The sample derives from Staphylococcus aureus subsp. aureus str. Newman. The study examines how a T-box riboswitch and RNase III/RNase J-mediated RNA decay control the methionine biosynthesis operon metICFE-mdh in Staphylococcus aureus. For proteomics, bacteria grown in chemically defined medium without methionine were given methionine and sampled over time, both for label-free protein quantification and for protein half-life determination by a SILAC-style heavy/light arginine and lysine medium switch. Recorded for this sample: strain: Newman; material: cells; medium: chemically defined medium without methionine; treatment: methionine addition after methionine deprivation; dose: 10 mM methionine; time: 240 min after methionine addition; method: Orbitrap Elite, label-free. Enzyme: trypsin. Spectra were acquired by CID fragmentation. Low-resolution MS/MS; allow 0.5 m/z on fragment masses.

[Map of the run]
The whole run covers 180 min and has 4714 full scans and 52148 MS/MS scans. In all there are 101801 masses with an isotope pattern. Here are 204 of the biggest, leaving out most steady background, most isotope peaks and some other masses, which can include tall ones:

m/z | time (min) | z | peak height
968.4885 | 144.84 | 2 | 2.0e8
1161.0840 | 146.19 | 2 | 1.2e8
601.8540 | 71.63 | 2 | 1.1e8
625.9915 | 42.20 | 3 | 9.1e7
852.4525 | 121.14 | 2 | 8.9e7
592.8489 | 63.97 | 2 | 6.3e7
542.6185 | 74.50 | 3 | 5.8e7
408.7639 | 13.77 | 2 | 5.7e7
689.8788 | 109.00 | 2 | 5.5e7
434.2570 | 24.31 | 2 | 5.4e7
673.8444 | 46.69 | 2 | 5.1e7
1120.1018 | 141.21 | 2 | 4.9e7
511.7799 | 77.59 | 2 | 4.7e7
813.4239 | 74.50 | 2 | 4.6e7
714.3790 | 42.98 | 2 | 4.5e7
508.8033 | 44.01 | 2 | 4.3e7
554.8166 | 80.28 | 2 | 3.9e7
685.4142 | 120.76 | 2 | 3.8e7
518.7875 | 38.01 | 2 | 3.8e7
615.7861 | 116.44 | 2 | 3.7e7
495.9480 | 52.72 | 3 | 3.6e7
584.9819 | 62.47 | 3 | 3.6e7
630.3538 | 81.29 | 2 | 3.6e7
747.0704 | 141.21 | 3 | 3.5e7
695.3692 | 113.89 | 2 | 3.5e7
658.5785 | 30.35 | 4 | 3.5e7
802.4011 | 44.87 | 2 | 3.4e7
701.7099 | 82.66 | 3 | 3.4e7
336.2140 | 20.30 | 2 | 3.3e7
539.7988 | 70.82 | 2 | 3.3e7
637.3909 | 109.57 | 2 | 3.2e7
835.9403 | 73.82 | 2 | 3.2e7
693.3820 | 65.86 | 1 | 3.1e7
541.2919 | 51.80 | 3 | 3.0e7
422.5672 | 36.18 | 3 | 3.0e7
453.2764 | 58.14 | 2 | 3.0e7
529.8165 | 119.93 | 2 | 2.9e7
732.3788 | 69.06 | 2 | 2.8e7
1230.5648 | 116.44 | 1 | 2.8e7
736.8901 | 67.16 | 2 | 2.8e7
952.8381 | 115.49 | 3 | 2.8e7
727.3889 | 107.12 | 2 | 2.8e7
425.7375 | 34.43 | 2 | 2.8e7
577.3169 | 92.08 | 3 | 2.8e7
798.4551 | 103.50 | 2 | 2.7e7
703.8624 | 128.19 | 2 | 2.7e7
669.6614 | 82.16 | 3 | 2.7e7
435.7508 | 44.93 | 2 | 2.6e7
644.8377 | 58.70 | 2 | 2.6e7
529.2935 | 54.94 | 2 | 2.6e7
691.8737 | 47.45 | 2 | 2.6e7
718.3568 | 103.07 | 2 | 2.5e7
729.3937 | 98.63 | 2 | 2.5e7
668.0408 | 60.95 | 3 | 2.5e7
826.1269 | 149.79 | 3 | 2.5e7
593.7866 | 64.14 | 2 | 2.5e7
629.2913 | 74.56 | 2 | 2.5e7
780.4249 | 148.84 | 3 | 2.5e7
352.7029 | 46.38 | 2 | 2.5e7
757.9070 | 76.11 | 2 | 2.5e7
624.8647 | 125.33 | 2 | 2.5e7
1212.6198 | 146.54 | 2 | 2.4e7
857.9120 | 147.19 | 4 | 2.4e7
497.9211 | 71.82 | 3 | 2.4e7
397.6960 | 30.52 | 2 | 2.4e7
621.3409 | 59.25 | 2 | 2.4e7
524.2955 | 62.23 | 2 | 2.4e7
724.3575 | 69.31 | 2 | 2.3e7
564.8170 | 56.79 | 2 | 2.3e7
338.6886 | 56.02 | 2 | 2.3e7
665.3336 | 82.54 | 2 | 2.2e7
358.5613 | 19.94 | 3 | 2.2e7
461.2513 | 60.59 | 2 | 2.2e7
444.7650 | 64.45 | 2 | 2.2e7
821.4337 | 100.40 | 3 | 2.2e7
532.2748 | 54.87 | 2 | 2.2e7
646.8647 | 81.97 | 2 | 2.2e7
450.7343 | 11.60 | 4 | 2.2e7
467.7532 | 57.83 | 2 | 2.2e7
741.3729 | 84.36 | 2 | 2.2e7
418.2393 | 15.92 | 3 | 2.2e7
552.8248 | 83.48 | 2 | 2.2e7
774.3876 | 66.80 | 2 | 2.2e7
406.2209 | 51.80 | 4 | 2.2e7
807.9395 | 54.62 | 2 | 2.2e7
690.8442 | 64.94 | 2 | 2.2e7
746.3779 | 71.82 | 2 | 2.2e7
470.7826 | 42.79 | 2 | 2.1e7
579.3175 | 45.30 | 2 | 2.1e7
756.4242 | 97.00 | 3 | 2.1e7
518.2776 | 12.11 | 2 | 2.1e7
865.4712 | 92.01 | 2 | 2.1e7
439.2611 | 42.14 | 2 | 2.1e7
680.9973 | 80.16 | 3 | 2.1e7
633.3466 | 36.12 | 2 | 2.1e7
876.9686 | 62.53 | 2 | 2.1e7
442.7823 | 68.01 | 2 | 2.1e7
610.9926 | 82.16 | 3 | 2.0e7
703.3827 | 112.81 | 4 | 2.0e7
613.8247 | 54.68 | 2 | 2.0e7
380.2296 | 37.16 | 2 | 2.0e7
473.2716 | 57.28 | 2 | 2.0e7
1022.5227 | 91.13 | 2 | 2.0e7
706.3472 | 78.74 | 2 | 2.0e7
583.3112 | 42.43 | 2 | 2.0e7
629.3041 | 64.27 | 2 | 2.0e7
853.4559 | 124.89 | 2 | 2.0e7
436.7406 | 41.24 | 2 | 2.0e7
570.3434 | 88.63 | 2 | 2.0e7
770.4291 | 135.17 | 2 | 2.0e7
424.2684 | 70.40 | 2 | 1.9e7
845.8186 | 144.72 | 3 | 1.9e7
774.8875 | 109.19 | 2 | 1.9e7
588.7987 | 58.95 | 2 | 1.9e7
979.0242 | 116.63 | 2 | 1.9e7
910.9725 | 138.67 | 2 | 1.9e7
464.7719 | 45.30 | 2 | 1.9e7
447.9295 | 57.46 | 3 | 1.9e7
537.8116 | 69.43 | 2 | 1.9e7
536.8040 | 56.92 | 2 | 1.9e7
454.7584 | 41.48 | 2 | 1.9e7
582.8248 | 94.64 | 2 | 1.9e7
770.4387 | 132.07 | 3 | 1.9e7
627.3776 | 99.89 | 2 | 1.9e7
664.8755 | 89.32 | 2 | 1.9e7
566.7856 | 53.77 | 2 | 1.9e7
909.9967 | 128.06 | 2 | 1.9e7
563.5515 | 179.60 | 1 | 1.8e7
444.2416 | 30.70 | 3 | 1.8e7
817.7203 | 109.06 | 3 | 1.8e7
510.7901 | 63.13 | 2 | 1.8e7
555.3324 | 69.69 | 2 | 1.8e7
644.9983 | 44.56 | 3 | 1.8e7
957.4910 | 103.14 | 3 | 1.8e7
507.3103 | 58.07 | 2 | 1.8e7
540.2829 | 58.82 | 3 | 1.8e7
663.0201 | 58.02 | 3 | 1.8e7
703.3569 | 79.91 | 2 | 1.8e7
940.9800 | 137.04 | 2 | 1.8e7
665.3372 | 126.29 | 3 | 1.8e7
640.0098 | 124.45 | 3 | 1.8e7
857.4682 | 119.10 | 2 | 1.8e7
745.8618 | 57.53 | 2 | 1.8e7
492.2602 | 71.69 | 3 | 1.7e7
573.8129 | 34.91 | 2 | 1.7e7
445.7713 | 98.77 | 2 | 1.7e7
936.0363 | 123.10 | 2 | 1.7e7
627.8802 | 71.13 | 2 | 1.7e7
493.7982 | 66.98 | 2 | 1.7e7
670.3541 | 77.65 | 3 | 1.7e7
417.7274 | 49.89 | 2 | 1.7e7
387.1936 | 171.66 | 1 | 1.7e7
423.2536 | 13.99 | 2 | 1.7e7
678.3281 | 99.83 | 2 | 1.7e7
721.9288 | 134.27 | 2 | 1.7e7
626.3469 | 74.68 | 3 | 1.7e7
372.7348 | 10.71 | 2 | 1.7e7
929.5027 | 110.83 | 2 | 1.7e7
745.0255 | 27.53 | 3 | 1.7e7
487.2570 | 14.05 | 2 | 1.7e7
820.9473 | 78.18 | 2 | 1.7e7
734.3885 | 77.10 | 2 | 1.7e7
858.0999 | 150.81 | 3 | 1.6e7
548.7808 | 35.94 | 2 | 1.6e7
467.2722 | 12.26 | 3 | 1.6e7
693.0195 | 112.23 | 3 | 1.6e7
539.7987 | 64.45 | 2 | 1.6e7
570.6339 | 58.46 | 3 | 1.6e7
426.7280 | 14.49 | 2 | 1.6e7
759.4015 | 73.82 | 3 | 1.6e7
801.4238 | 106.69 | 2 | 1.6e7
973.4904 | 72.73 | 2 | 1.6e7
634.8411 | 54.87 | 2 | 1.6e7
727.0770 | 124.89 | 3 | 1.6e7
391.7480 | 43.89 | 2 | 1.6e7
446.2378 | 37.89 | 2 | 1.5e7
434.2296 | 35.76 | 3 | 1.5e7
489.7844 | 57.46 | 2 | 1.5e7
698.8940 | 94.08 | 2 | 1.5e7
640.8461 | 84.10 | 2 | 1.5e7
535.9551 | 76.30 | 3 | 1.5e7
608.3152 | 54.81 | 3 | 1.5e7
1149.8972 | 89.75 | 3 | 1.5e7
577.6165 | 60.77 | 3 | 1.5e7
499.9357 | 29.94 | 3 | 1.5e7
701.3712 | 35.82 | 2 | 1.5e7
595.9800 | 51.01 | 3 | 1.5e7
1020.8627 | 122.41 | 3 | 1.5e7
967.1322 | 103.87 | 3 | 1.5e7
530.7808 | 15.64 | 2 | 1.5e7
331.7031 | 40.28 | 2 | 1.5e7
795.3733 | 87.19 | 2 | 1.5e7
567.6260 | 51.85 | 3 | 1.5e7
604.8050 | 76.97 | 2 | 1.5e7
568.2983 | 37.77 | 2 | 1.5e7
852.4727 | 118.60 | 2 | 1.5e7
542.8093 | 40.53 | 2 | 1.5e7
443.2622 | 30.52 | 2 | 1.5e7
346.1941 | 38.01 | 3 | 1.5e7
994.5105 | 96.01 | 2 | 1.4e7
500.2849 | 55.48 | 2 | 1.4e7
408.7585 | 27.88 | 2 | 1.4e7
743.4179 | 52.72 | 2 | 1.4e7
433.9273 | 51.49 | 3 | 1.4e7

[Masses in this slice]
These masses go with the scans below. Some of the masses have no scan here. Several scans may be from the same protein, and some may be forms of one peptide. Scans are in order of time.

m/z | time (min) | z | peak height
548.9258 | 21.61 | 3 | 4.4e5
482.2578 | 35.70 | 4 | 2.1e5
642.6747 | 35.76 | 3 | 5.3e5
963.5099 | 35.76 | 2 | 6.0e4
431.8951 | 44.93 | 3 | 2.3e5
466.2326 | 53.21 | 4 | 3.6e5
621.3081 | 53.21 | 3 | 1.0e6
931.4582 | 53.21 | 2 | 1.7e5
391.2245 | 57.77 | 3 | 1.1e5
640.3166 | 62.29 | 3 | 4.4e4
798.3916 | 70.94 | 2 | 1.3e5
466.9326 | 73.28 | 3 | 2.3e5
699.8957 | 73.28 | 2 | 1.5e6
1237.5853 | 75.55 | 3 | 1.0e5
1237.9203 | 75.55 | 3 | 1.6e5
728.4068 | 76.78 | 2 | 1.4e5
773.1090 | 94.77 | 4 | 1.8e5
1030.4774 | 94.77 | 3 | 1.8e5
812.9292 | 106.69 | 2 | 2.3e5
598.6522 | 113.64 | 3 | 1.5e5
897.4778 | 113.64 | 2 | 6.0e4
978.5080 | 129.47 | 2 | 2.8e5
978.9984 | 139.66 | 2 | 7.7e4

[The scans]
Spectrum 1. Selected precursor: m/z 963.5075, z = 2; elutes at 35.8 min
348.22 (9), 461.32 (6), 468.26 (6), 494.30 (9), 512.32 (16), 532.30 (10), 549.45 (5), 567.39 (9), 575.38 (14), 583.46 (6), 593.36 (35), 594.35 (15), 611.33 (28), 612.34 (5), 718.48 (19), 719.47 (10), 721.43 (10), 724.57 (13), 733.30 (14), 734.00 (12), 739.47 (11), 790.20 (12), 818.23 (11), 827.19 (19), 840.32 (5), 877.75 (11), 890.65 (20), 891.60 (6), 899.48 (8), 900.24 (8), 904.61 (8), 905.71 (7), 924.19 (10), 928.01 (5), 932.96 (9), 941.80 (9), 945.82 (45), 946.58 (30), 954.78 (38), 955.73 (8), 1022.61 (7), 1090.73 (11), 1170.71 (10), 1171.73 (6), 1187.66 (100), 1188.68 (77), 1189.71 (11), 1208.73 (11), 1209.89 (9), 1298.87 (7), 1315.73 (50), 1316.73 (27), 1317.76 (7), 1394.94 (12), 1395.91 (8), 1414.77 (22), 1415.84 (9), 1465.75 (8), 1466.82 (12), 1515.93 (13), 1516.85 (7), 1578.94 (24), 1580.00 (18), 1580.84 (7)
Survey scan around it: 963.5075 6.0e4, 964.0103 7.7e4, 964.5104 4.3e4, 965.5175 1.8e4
Annotated peaks:
- y11, 1187.66
- y11 M+1, 1188.68
- y12, 1315.73
- parent-H2O²⁺, 954.78
- b6-H2O, 593.36
- b6, 611.33
- y12 M+1, 1316.73
- b15, 1578.94
- y13, 1414.77
- b17²⁺, 890.65
- y15²⁺, 827.19
- y6, 718.48
- b15 M+1, 1580.00
- b5, 512.32
- b6-H2O M+1, 594.35
- y14, 1515.93
- b15²⁺, 790.20
- b7, 739.47
- y10, 1090.73
- y16²⁺, 877.75
- b12, 1208.73
- y11-NH3, 1170.71
- b7-H2O, 721.43
- y5, 532.30
- y6 M+1, 719.47
- y13 M+1, 1415.84
- b5-H2O, 494.30
- b12 M+1, 1209.89
- y3, 348.22
- b14, 1465.75
- y8, 904.61
- b10, 1022.61
- y14 M+1, 1516.85
- y12-NH3, 1298.87
- y4, 461.32
- a6, 583.46
- y11-NH3 M+1, 1171.73
- y17²⁺, 928.01
- b6 M+1, 612.34
Proposed peptide: ATTHTVKPGESVWAISNK
Confidence in the match: 99%
From: N-acetylmuramoyl-L-alanine amidase sle1 (sle1, P0C1U7)

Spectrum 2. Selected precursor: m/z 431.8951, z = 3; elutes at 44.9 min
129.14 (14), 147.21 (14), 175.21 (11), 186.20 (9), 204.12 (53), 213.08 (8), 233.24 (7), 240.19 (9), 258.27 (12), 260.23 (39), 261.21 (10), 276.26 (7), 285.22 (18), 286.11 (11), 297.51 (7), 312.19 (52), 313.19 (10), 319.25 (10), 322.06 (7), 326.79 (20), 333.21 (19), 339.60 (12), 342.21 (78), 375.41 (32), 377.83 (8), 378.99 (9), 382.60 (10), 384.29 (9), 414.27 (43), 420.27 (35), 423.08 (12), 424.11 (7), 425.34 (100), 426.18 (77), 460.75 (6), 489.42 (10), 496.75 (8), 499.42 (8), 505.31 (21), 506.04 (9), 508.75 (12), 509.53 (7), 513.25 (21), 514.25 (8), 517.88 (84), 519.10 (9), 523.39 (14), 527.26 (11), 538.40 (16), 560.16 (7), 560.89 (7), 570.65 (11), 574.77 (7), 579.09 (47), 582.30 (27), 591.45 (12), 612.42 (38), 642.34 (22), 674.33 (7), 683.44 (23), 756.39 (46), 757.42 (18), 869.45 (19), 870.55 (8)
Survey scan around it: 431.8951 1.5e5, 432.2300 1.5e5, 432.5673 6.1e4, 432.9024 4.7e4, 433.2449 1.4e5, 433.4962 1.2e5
Annotated peaks:
- y3, 425.34
- y2, 312.19
- y9²⁺, 579.09
- b6, 756.39
- b5, 642.34
- y8²⁺, 505.31
- b4, 513.25
- y5²⁺, 326.79
- b7, 869.45
- b6 M+1, 757.42
- b2, 285.22
- y4, 538.40
- y1, 175.21
- b3, 384.29
- b6²⁺, 378.99
- b4 M+1, 514.25
- y3²⁺, 213.08
- b7 M+1, 870.55
Proposed peptide: HFVEENLLHR
Confidence in the match: 99%
From: ATP-dependent DNA helicase RecG (recG, P64324)

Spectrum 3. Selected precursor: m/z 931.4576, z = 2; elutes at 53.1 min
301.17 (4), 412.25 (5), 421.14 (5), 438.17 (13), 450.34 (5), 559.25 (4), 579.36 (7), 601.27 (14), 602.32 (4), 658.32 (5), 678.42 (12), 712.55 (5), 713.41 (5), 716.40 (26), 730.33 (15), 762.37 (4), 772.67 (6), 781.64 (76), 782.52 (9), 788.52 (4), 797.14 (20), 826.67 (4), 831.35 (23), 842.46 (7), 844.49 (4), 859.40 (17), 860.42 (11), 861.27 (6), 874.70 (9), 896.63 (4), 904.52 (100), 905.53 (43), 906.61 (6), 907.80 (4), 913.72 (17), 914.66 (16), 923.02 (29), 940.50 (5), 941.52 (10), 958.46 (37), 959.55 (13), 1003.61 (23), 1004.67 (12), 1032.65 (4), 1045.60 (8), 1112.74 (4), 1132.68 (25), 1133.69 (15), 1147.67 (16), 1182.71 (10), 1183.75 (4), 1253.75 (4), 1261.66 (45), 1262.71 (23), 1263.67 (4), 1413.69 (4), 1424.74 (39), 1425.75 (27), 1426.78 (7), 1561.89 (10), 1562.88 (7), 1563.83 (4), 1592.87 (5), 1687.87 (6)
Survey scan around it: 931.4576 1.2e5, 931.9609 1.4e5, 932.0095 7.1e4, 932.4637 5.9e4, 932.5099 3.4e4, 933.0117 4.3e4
Annotated peaks:
- y7, 904.52
- y12²⁺, 781.64
- y10, 1261.66
- y7 M+1, 905.53
- y11, 1424.74
- b8, 958.46
- y11 M+1, 1425.75
- y9, 1132.68
- y8, 1003.61
- y10 M+1, 1262.71
- a7 or y13²⁺, 831.35
- b7, 859.40
- b6, 730.33
- y9 M+1, 1133.69
- b5, 601.27
- b8 M+1, 959.55
- b4, 438.17
- y8 M+1, 1004.67
- y5, 678.42
- b7 M+1, 860.42
- b8-NH3, 941.52
- y12, 1561.89
- y14²⁺, 874.70
- b7-NH3, 842.46
- y12 M+1, 1562.88
- y4, 579.36
- b14, 1687.87
- b8-H2O, 940.50
- y3, 450.34
- b4-NH3, 421.14
- b3, 301.17
- b5 M+1, 602.32
- b14²⁺, 844.49
Proposed peptide: NSVHYEEVPEVEFKR
Confidence in the match: 99%
From: Uncharacterized protein (NWMN_0115, A0A0H3K6D1)

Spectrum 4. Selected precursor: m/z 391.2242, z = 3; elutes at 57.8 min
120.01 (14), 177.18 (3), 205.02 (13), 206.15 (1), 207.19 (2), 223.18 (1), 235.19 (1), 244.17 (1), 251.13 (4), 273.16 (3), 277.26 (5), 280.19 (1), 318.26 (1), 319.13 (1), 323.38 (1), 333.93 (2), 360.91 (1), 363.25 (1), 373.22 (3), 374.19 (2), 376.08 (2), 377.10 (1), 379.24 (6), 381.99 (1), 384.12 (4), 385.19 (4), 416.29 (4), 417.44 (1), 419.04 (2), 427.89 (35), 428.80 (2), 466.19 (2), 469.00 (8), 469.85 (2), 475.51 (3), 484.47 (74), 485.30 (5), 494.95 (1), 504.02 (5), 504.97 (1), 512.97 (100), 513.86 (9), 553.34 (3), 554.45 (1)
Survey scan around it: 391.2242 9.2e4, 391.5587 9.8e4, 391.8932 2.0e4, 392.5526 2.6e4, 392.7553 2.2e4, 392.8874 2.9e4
Annotated peaks:
- y9²⁺, 512.97
- y8²⁺, 484.47
- y7²⁺, 427.89
- imm F, 120.01
- b2, 205.02
- y4²⁺, 277.26
- y3, 416.29
- a2, 177.18
- y4, 553.34
- y3 M+1, 417.44
Proposed peptide: FGLSTLHQLR
Confidence in the match: 99%
From: ATP-dependent DNA helicase RecG (recG, P64324)

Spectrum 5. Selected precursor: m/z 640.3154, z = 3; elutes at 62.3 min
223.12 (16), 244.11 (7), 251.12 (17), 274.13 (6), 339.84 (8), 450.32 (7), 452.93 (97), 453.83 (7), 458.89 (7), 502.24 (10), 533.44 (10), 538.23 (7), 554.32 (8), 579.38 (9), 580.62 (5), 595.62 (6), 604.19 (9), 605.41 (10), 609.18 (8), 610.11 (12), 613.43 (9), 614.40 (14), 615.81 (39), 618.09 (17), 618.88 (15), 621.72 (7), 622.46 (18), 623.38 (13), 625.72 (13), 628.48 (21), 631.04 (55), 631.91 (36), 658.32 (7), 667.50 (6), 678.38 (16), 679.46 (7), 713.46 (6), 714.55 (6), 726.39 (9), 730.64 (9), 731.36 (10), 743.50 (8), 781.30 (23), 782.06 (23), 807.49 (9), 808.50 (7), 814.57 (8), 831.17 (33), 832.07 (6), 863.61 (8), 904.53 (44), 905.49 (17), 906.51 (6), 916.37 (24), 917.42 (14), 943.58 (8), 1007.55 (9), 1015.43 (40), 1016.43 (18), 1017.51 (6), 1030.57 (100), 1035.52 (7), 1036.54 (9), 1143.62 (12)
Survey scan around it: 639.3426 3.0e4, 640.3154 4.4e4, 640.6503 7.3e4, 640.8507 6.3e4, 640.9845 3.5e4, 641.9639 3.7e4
Compared with scan 3, this peptide measures about 57.02 Da heavier. Recurring here: scan 3's y3, y4, y5, y7 and y12²⁺. Moved by the same mass: that scan's b5 to 658.32, b7 to 916.37, b8 to 1015.43.
Annotated peaks:
- y7²⁺, 452.93
- y10²⁺, 631.04
- y7, 904.53
- b8, 1015.43
- y13²⁺, 831.17
- b7, 916.37
- y12²⁺, 781.30
- b8 M+1, 1016.43
- y10-H2O²⁺, 622.46
- y7 M+1, 905.49
- y5, 678.38
- b7 M+1, 917.42
- y8²⁺, 502.24
- y6, 807.49
- y4, 579.38
- b12-H2O²⁺, 726.39
- y5²⁺, 339.84
- b7²⁺, 458.89
- y3, 450.32
- b5, 658.32
- y5 M+1, 679.46
Proposed peptide: [Carbamidomethyl]-NSVHYEEVPEVEFKR
Confidence in the match: 65%
From: Uncharacterized protein (NWMN_0115, A0A0H3K6D1), if the peptide is right

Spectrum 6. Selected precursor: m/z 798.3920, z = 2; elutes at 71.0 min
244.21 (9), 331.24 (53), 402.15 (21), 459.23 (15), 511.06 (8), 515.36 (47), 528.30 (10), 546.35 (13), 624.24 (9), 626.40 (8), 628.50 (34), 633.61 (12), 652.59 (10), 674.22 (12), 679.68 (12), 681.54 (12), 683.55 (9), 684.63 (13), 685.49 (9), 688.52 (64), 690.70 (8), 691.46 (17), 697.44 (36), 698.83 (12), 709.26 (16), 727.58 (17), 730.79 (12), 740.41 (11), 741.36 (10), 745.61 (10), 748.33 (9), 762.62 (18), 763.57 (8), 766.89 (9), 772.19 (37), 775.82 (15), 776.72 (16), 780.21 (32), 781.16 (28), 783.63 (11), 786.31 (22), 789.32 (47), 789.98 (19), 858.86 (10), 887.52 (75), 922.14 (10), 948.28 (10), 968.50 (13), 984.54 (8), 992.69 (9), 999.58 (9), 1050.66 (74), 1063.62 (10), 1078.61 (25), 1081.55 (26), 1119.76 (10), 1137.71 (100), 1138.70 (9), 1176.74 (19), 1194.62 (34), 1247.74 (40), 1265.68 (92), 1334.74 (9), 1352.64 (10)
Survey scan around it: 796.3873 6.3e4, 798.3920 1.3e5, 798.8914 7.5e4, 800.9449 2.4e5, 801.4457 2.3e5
Annotated peaks:
- y10, 1137.71
- y11 or b11, 1265.68
- y8, 887.52
- y9, 1050.66
- y3 or b3, 331.24
- y5, 515.36
- parent-H2O²⁺, 789.32
- b11-H2O or y11-H2O, 1247.74
- y12²⁺, 697.44
- y6, 628.50
- b10, 1194.62
- b9, 1081.55
- y7, 727.58
- b6, 709.26
- b4, 459.23
- b5, 546.35
- b8, 968.50
- y11²⁺, 633.61
- b12, 1352.64
- b5-H2O, 528.30
- b9-H2O, 1063.62
- y10 M+1, 1138.70
- y2, 244.21
- b12-H2O, 1334.74
Proposed peptide: SDQQSYC[Carbamidomethyl]VLIASPK
Confidence in the match: 99%
From: ATP-dependent DNA helicase RecG (recG, P64324)

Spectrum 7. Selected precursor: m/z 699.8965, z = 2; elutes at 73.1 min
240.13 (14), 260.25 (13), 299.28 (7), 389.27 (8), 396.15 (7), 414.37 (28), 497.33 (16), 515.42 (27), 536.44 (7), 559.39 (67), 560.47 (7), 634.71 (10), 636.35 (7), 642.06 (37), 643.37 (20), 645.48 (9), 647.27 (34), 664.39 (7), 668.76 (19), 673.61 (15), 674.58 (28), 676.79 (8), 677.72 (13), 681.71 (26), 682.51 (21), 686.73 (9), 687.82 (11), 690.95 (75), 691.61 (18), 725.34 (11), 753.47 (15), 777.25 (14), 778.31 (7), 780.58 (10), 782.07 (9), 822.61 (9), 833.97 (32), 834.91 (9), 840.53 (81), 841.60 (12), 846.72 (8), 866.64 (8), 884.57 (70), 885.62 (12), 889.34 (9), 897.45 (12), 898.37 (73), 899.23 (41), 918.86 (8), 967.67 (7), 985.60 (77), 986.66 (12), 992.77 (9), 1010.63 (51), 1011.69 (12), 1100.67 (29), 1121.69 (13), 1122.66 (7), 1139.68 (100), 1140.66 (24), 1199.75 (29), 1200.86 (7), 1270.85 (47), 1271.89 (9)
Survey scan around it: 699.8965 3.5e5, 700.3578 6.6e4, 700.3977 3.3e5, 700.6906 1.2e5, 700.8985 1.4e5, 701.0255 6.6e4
Annotated peaks:
- b11, 1139.68
- b8, 840.53
- y9, 985.60
- parent-H2O²⁺, 690.95
- y8, 884.57
- y5, 559.39
- b10, 1010.63
- y12, 1270.85
- y10, 1100.67
- y11, 1199.75
- b4, 414.37
- y6, 674.58
- b5, 515.42
- b11 M+1, 1140.66
- b5-H2O, 497.33
- y2, 260.25
- b11-H2O, 1121.69
- b9, 897.45
- y8 M+1, 885.62
- b10 M+1, 1011.69
- b8 M+1, 841.60
- y9 M+1, 986.66
- y12 M+1, 1271.89
- b8-H2O, 822.61
- y3, 389.27
- y12²⁺, 636.35
- b3, 299.28
- y11 M+1, 1200.86
- y9-H2O, 967.67
- y5 M+1, 560.47
Proposed peptide: KAVDTPIDGIEKL
Confidence in the match: 99%
From: Uncharacterized protein (NWMN_0115, A0A0H3K6D1)

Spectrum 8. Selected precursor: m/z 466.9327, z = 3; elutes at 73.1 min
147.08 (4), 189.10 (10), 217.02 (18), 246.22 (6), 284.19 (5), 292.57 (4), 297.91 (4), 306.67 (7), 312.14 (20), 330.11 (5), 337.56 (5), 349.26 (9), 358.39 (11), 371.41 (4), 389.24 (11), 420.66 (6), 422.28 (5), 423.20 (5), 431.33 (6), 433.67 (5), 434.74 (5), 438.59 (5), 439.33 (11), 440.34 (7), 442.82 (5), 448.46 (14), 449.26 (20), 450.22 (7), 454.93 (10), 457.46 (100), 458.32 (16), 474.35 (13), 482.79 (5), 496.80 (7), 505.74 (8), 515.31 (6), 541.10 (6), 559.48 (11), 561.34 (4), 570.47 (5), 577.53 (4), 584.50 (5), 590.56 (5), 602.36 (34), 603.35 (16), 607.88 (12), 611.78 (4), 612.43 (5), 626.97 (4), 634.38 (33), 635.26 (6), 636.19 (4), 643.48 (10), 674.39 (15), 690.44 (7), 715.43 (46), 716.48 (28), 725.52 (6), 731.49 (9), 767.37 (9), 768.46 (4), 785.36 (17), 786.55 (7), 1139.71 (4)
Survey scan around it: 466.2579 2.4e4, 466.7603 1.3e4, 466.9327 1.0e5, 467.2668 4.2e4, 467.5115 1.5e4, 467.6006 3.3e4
The same neutral mass as scan 7, at another charge and at about the same time. Recurring here: scan 7's b5, b11, y3, y5 and y6.
Annotated peaks:
- b12²⁺, 634.38
- b9²⁺, 449.26
- y6, 674.39
- y5, 559.48
- y3, 389.24
- b10²⁺, 505.74
- b6²⁺, 306.67
- b5, 515.31
- b8²⁺, 420.66
- b7, 725.52
- y8²⁺, 442.82
- b6, 612.43
- b11²⁺, 570.47
- b11, 1139.71
Proposed peptide: KAVDTPIDGIEKL
Confidence in the match: 99%
From: Uncharacterized protein (NWMN_0115, A0A0H3K6D1)

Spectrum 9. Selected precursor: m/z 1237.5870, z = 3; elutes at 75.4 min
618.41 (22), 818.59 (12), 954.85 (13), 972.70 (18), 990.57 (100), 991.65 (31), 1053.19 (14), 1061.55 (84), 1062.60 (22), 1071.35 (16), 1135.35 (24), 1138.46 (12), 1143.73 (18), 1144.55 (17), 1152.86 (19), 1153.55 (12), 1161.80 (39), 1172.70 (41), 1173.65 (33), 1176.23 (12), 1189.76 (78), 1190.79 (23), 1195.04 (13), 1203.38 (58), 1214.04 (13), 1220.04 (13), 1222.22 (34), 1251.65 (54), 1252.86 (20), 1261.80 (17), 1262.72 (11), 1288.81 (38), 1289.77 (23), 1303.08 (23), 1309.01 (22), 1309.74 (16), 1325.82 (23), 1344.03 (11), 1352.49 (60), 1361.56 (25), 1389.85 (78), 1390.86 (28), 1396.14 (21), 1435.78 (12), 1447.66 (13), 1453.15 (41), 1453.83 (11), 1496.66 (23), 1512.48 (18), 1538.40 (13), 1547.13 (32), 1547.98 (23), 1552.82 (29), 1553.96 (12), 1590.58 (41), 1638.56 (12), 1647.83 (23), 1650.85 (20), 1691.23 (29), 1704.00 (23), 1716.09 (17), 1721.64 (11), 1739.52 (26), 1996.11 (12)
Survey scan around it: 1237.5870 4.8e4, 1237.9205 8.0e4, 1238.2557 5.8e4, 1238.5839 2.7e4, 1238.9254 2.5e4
Annotated peaks:
- y10, 990.57
- y11, 1061.55
- y14, 1389.85
- y12, 1189.76
- y27²⁺, 1352.49
- b25-H2O²⁺, 1203.38
- b13, 1251.65
- y12-NH3, 1172.70
- y29²⁺, 1453.15
- y32²⁺, 1590.58
- b24²⁺, 1161.80
- y13, 1288.81
- y12-NH3 M+1, 1173.65
- y31²⁺ or b32²⁺, 1547.13
- y10 M+1, 991.65
- y34²⁺, 1691.23
- y15, 1552.82
- y14 M+1, 1390.86
- b36²⁺, 1739.52
- b28²⁺, 1361.56
- b27²⁺, 1325.82
- y30²⁺, 1496.66
- b35²⁺, 1704.00
- y12 M+1, 1190.79
- y13 M+1, 1289.77
- y26²⁺, 1309.01
- y6, 618.41
- y11 M+1, 1062.60
- y28²⁺, 1396.14
- b17, 1650.85
- y10-H2O, 972.70
- b26²⁺, 1261.80
- y16, 1716.09
- b21²⁺, 954.85
- y23²⁺, 1138.46
- y8, 818.59
- y15 M+1, 1553.96
- b34-H2O²⁺ or y33-H2O²⁺, 1638.56
- b15, 1435.78
Proposed peptide: VSGSSNSTSNSSRPSTNSGGGSYYTVQAGDSLSLIASK
Confidence in the match: 99%
From: N-acetylmuramoyl-L-alanine amidase sle1 (sle1, P0C1U7)

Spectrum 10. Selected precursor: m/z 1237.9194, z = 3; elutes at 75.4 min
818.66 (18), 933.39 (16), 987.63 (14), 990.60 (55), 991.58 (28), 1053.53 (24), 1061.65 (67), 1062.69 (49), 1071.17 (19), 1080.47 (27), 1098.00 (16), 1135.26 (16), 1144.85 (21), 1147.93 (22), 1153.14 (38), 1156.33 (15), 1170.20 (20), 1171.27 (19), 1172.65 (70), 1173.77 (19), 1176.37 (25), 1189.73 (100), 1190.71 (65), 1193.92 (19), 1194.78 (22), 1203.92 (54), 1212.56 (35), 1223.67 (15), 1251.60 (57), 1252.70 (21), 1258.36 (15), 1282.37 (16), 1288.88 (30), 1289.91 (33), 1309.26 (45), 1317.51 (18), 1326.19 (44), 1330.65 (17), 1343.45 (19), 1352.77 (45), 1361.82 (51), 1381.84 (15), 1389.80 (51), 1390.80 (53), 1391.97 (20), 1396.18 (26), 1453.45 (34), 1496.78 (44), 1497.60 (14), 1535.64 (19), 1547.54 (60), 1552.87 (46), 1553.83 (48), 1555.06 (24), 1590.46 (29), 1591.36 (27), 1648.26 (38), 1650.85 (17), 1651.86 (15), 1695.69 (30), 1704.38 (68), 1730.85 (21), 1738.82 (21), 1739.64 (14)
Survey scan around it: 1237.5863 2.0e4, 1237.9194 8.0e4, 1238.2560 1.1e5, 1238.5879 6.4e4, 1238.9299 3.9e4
Against scan 9, the neutral mass is about 1.00 Da heavier. Shared peaks include scan 9's y13, y14, y15, y26²⁺, y27²⁺, y28²⁺, y29²⁺ and y30²⁺.
Annotated peaks:
- y12, 1189.73
- b35²⁺, 1704.38
- y11, 1061.65
- y12 M+1, 1190.71
- y31²⁺ or b32²⁺, 1547.54
- b13, 1251.60
- y10, 990.60
- b28²⁺, 1361.82
- y14, 1389.80
- y11 M+1, 1062.69
- y15 M+1, 1553.83
- y15, 1552.87
- y26²⁺, 1309.26
- y27²⁺, 1352.77
- b27²⁺, 1326.19
- y30²⁺, 1496.78
- b24-H2O²⁺, 1153.14
- b25²⁺, 1212.56
- y29²⁺, 1453.45
- y13, 1288.88
- y10 M+1, 991.58
- b23²⁺, 1080.47
- y28²⁺, 1396.18
- b13 M+1, 1252.70
- b36-H2O²⁺, 1730.85
- b18, 1738.82
- y8, 818.66
- b14-H2O, 1330.65
- b18 M+1, 1739.64
- y20²⁺, 987.63
Proposed peptide: VSGSSNSTSNSSRPSTN[Deamidated]SGGGSYYTVQAGDSLSLIASK
Confidence in the match: 85%
From: N-acetylmuramoyl-L-alanine amidase sle1 (sle1, P0C1U7)

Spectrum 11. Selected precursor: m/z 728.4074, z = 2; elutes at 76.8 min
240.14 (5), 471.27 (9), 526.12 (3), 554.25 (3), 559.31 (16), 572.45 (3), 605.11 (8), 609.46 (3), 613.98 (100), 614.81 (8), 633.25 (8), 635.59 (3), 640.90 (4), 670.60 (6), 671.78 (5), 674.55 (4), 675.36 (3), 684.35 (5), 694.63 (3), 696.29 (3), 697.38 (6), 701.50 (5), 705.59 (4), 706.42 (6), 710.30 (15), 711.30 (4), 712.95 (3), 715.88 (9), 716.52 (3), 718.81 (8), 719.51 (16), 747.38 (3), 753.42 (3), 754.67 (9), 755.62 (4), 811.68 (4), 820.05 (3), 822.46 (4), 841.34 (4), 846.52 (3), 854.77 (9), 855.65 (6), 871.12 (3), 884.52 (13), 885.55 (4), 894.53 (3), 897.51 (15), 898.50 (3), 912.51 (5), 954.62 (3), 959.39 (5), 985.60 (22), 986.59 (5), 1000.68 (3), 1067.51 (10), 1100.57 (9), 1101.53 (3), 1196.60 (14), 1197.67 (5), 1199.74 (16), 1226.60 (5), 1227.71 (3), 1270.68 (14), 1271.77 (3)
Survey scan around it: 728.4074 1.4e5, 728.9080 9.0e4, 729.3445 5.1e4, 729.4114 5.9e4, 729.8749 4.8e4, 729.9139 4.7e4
Compared with scan 7, this peptide measures about 57.02 Da heavier. Recurring here: that scan's y5, y8, y9, y10, y11 and y12. Shifted by that mass: scan 7's b4 to 471.27, b5 to 572.45, b8 to 897.51, b9 to 954.62, b10 to 1067.51.
Annotated peaks:
- y9, 985.60
- y11, 1199.74
- parent-H2O²⁺, 719.51
- y5, 559.31
- b8, 897.51
- b11, 1196.60
- y12, 1270.68
- y8, 884.52
- b10, 1067.51
- b4, 471.27
- y10, 1100.57
- y9 M+1, 986.59
- b11 M+1, 1197.67
- b2-NH3, 240.14
- y8 M+1, 885.55
- b8 M+1, 898.50
- b9, 954.62
- y10 M+1, 1101.53
- y12 M+1, 1271.77
- b5, 572.45
- b5-H2O, 554.25
Proposed peptide: [Carbamidomethyl]-KAVDTPIDGIEKL
Confidence in the match: 60%
Also possible: K[Carbamidomethyl]AVDTPIDGIEKL, probability 30%
From: Uncharacterized protein (NWMN_0115, A0A0H3K6D1)

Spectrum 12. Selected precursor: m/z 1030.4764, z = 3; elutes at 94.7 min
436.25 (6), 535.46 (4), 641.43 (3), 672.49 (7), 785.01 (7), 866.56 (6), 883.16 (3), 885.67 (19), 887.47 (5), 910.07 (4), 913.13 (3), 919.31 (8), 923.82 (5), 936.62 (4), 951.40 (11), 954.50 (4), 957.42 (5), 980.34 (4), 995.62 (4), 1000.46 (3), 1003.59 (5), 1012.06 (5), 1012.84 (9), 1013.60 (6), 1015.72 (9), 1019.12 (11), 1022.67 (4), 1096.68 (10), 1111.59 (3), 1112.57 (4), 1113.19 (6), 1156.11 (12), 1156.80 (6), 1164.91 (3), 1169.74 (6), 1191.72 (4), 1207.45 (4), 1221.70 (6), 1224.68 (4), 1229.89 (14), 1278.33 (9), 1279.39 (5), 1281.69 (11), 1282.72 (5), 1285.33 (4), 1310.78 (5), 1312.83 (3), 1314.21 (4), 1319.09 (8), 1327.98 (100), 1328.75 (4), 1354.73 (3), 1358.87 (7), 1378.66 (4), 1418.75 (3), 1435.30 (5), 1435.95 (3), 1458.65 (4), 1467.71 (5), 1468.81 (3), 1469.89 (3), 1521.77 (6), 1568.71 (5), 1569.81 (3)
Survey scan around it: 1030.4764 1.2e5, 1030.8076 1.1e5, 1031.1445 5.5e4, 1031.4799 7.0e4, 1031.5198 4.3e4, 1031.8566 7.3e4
Annotated peaks:
- y21²⁺ or b22²⁺, 1327.98
- b22³⁺ or y21³⁺, 885.67
- y19²⁺, 1229.89
- y18²⁺, 1156.11
- y23-H2O³⁺, 951.40
- y10, 1281.69
- y8, 1096.68
- b21²⁺, 1278.33
- y12²⁺, 785.01
- y5, 672.49
- b12, 1358.87
- b13, 1521.77
- b9, 1003.59
- y23²⁺, 1435.30
- y11, 1467.71
- y10 M+1, 1282.72
- y12, 1568.71
- y4, 535.46
- y9, 1224.68
- y7, 936.62
- y15²⁺, 980.34
- y17²⁺, 1112.57
- y11 M+1, 1468.81
- y12 M+1, 1569.81
Proposed peptide: GYNTPVFSHQNLYTWGQC[Carbamidomethyl]TYHVFNR
Confidence in the match: 99%
From: N-acetylmuramoyl-L-alanine amidase sle1 (sle1, P0C1U7)

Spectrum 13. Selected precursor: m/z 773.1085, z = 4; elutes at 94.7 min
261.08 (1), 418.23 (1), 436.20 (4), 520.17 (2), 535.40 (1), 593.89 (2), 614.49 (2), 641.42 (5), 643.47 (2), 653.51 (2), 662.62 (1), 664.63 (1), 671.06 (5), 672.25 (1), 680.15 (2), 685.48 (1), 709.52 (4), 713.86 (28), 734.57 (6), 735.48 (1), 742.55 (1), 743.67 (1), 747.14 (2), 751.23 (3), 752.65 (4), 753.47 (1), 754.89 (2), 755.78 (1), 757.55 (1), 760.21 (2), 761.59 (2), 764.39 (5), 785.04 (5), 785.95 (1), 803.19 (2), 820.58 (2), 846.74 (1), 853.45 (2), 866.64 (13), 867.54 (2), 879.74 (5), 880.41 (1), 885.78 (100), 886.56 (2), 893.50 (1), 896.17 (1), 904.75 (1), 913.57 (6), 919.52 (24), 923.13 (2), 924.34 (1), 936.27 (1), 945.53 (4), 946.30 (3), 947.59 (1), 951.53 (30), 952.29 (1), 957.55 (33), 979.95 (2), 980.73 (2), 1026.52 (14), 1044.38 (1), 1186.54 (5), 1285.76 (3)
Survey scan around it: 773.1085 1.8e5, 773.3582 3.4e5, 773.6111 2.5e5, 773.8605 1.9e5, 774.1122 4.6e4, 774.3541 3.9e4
Annotated peaks:
- y21³⁺ or b22³⁺, 885.78
- y23³⁺, 957.55
- y23-H2O³⁺ or y23-NH3³⁺, 951.53
- y7-NH3 or y22³⁺, 919.52
- y13²⁺, 866.64
- y11²⁺, 734.57
- y12²⁺, 785.04
- y10²⁺, 641.42
- b12²⁺, 680.15
- y14²⁺, 923.13
Proposed peptide: GYNTPVFSHQNLYTWGQC[Carbamidomethyl]TYHVFNR
Confidence in the match: 99%
From: N-acetylmuramoyl-L-alanine amidase sle1 (sle1, P0C1U7)

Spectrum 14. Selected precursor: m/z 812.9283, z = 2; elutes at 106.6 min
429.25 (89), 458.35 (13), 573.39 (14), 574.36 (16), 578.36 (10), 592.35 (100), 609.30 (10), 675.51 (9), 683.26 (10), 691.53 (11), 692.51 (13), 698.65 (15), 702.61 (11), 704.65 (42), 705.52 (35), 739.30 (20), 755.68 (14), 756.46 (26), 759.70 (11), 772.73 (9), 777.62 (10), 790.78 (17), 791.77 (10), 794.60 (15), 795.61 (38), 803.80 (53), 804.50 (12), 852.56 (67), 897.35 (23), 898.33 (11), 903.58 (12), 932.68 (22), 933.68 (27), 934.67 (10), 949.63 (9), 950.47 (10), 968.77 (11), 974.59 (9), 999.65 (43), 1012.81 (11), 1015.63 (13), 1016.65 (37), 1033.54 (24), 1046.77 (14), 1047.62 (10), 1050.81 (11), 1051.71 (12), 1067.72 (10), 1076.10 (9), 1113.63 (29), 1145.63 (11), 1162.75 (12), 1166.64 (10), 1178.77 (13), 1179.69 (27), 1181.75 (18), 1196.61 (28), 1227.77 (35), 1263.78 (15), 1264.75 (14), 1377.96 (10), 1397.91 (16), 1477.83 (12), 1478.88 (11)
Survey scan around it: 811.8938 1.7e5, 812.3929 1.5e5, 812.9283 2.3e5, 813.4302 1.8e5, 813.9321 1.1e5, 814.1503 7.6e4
Annotated peaks:
- y5, 592.35
- y4, 429.25
- y7, 852.56
- parent-H2O²⁺, 803.80
- y8, 999.65
- b9-NH3, 1016.65
- y10, 1227.77
- y9, 1113.63
- b10, 1196.61
- b10-NH3, 1179.69
- b7-NH3 or y13²⁺, 756.46
- b9, 1033.54
- y12, 1397.91
- y5-H2O, 574.36
- b9-H2O, 1015.63
- b10-H2O, 1178.77
- b8-NH3, 903.58
- b6-NH3, 609.30
Proposed peptide: LNGLNNFFIYPGQK
Confidence in the match: 99%
From: N-acetylmuramoyl-L-alanine amidase sle1 (sle1, P0C1U7)

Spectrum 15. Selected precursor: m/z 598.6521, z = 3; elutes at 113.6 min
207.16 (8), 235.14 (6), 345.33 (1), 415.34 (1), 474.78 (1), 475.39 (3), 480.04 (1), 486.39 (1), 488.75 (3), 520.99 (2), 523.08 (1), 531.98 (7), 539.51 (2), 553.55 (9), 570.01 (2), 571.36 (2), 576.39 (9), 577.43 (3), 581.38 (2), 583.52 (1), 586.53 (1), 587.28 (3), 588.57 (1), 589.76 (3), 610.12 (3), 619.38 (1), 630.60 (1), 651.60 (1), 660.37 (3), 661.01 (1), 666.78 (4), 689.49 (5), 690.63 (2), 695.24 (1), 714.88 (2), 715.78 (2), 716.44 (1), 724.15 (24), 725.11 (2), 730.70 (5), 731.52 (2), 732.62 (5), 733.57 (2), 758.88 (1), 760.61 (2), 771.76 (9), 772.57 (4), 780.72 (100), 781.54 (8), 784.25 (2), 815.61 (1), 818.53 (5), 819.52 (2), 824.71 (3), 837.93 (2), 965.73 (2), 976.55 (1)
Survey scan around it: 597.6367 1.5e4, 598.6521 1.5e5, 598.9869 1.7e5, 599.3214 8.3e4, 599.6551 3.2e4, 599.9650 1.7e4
Annotated peaks:
- y13²⁺, 780.72
- y12²⁺, 724.15
- b9²⁺, 553.55
- y13-H2O²⁺, 771.76
- y5, 576.39
- a2, 207.16
- y9²⁺, 531.98
- b2, 235.14
- b6, 732.62
- y6, 689.49
- y7, 818.53
- y4, 475.39
- b10²⁺, 610.12
- y5 M+1, 577.43
- b11²⁺, 660.37
- b8²⁺, 488.75
- b14²⁺, 824.71
- y6 M+1, 690.63
- b6 M+1, 733.57
- y7 M+1, 819.52
Proposed peptide: SFIDRLPFELTEAQK
Confidence in the match: 99%
From: ATP-dependent DNA helicase RecG (recG, P64324)

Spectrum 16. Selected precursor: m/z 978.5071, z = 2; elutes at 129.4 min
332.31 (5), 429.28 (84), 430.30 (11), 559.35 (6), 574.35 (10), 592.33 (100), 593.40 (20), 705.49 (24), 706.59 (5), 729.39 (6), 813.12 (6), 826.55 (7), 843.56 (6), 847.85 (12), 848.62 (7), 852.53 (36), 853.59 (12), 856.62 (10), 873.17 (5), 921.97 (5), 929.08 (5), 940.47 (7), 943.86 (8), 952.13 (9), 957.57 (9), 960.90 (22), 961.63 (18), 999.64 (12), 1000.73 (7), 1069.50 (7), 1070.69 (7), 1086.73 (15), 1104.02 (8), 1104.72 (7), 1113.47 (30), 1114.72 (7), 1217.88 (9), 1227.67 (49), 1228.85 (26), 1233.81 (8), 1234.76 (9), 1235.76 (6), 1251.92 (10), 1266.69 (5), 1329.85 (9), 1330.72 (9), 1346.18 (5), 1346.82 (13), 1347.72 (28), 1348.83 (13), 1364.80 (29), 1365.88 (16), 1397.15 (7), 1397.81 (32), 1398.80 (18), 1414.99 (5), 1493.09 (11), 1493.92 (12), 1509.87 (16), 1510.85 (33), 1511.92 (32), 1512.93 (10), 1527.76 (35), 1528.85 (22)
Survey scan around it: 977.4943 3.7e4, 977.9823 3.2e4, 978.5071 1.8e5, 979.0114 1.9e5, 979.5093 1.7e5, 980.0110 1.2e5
Against scan 14, this peptide measures about 331.16 Da heavier. Shared peaks include that scan's y4, y5, y7, y8, y9, y10 and y12. Moved by the same mass: that scan's b9 to 1364.80 (b12 here), b10 to 1527.76 (b13 here).
Annotated peaks:
- y5, 592.33
- y4, 429.28
- y10, 1227.67
- y7, 852.53
- b13, 1527.76
- b13-NH3, 1510.85
- y12, 1397.81
- y9, 1113.47
- b12, 1364.80
- b12-NH3, 1347.72
- y10 M+1, 1228.85
- y6, 705.49
- b13 M+1, 1528.85
- y5 M+1, 593.40
- y12 M+1, 1398.80
- b12 M+1, 1365.88
- b13-H2O, 1509.87
- b12-NH3 M+1, 1348.83
- b12-H2O, 1346.82
- y7 M+1, 853.59
- y8, 999.64
- y4 M+1, 430.30
- y15²⁺, 856.62
- y5-H2O, 574.35
- b9, 957.57
- b11-H2O, 1233.81
- b10, 1104.72
- b9-NH3, 940.47
- y8 M+1, 1000.73
- b8-NH3, 826.55
- b5, 559.35
- b7, 729.39
- b8, 843.56
- y14²⁺, 813.12
- y16²⁺, 921.97
- y6 M+1, 706.59
Proposed peptide: IMSLNGLNNFFIYPGQK
Confidence in the match: 99%
From: N-acetylmuramoyl-L-alanine amidase sle1 (sle1, P0C1U7)

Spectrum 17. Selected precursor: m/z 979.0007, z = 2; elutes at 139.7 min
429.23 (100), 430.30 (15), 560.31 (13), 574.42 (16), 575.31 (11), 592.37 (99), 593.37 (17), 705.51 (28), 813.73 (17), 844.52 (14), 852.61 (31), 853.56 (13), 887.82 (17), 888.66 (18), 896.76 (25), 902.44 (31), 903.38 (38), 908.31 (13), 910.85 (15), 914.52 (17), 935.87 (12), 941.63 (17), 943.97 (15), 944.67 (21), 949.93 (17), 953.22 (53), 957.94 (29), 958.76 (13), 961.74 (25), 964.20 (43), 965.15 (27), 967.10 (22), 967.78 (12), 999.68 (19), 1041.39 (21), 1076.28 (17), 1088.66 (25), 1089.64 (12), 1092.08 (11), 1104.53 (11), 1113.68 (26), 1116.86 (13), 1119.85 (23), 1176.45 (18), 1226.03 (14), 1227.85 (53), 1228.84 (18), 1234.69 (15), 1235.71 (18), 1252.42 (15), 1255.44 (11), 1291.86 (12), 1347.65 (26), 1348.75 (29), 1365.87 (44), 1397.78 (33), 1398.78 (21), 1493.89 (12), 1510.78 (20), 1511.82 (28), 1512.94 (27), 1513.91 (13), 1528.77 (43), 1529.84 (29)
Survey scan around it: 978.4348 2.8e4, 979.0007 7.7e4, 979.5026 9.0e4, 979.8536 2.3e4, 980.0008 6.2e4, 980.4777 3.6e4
Relative to scan 16, the neutral mass is about 0.99 Da heavier. Shared peaks include that scan's y4, y5, y6, y7, y8, y9, y10 and y12.
Annotated peaks:
- y4, 429.23
- y5, 592.37
- y10, 1227.85
- b12, 1365.87
- b13, 1528.77
- y12, 1397.78
- y7, 852.61
- b12-NH3, 1348.75
- b13 M+1, 1529.84
- y6, 705.51
- b13-NH3, 1511.82
- b12-H2O, 1347.65
- y9, 1113.68
- b10-NH3, 1088.66
- y12 M+1, 1398.78
- b13-H2O, 1510.78
- y8, 999.68
- b11-NH3, 1235.71
- y10 M+1, 1228.84
- y5 M+1, 593.37
- b9-NH3, 941.63
- y14²⁺, 813.73
- y5-H2O, 574.42
- b11-H2O, 1234.69
- y4 M+1, 430.30
- b8, 844.52
- y7 M+1, 853.56
- b5, 560.31
- b10-NH3 M+1, 1089.64
Proposed peptide: IMSLN[Deamidated]GLNNFFIYPGQK
Confidence in the match: 95%
From: N-acetylmuramoyl-L-alanine amidase sle1 (sle1, P0C1U7)

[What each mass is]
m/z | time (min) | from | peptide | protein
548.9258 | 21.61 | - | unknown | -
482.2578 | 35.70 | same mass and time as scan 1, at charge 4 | ATTHTVKPGESVWAISNK | sle1
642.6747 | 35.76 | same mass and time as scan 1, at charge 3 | ATTHTVKPGESVWAISNK | sle1
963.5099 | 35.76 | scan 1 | ATTHTVKPGESVWAISNK | sle1
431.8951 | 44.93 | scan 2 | HFVEENLLHR | recG
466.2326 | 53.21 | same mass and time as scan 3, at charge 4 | NSVHYEEVPEVEFKR | Uncharacterized protein (A0A0H3K6D1)
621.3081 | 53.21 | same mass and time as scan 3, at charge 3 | NSVHYEEVPEVEFKR | Uncharacterized protein (A0A0H3K6D1)
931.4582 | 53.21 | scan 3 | NSVHYEEVPEVEFKR | Uncharacterized protein (A0A0H3K6D1)
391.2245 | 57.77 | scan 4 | FGLSTLHQLR | recG
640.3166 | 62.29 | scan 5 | [Carbamidomethyl]-NSVHYEEVPEVEFKR (uncertain) | Uncharacterized protein (A0A0H3K6D1), if the peptide is right
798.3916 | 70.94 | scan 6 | SDQQSYC[Carbamidomethyl]VLIASPK | recG
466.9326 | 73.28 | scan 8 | KAVDTPIDGIEKL | Uncharacterized protein (A0A0H3K6D1)
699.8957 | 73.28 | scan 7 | KAVDTPIDGIEKL | Uncharacterized protein (A0A0H3K6D1)
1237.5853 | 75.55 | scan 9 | VSGSSNSTSNSSRPSTNSGGGSYYTVQAGDSLSLIASK | sle1
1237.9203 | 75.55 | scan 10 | VSGSSNSTSNSSRPSTN[Deamidated]SGGGSYYTVQAGDSLSLIASK | sle1
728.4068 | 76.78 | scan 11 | [Carbamidomethyl]-KAVDTPIDGIEKL (site uncertain) | Uncharacterized protein (A0A0H3K6D1)
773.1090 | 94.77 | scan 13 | GYNTPVFSHQNLYTWGQC[Carbamidomethyl]TYHVFNR | sle1
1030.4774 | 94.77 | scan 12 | GYNTPVFSHQNLYTWGQC[Carbamidomethyl]TYHVFNR | sle1
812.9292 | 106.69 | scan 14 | LNGLNNFFIYPGQK | sle1
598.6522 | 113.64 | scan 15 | SFIDRLPFELTEAQK | recG
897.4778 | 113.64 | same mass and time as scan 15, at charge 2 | SFIDRLPFELTEAQK | recG
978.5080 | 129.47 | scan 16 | IMSLNGLNNFFIYPGQK | sle1
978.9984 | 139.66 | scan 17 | IMSLN[Deamidated]GLNNFFIYPGQK | sle1

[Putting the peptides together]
- Scans 1, 9, 10, 12, 13, 14, 16 and 17: 5 peptides of N-acetylmuramoyl-L-alanine amidase sle1 (sle1, P0C1U7). These scans cover residues 26-43, 70-107, 118-131, 182-198 and 218-242 of its 334 residues.
- Scans 2, 4, 6 and 15: 4 peptides of ATP-dependent DNA helicase RecG (recG, P64324). These scans cover residues 256-270, 564-573, 579-592 and 674-683 of its 686 residues.
- Scans 3, 7, 8 and 11: 2 peptides of Uncharacterized protein (NWMN_0115, A0A0H3K6D1). These scans cover residues 117-131 and 158-170 of its 170 residues. Scan 5 may belong here too.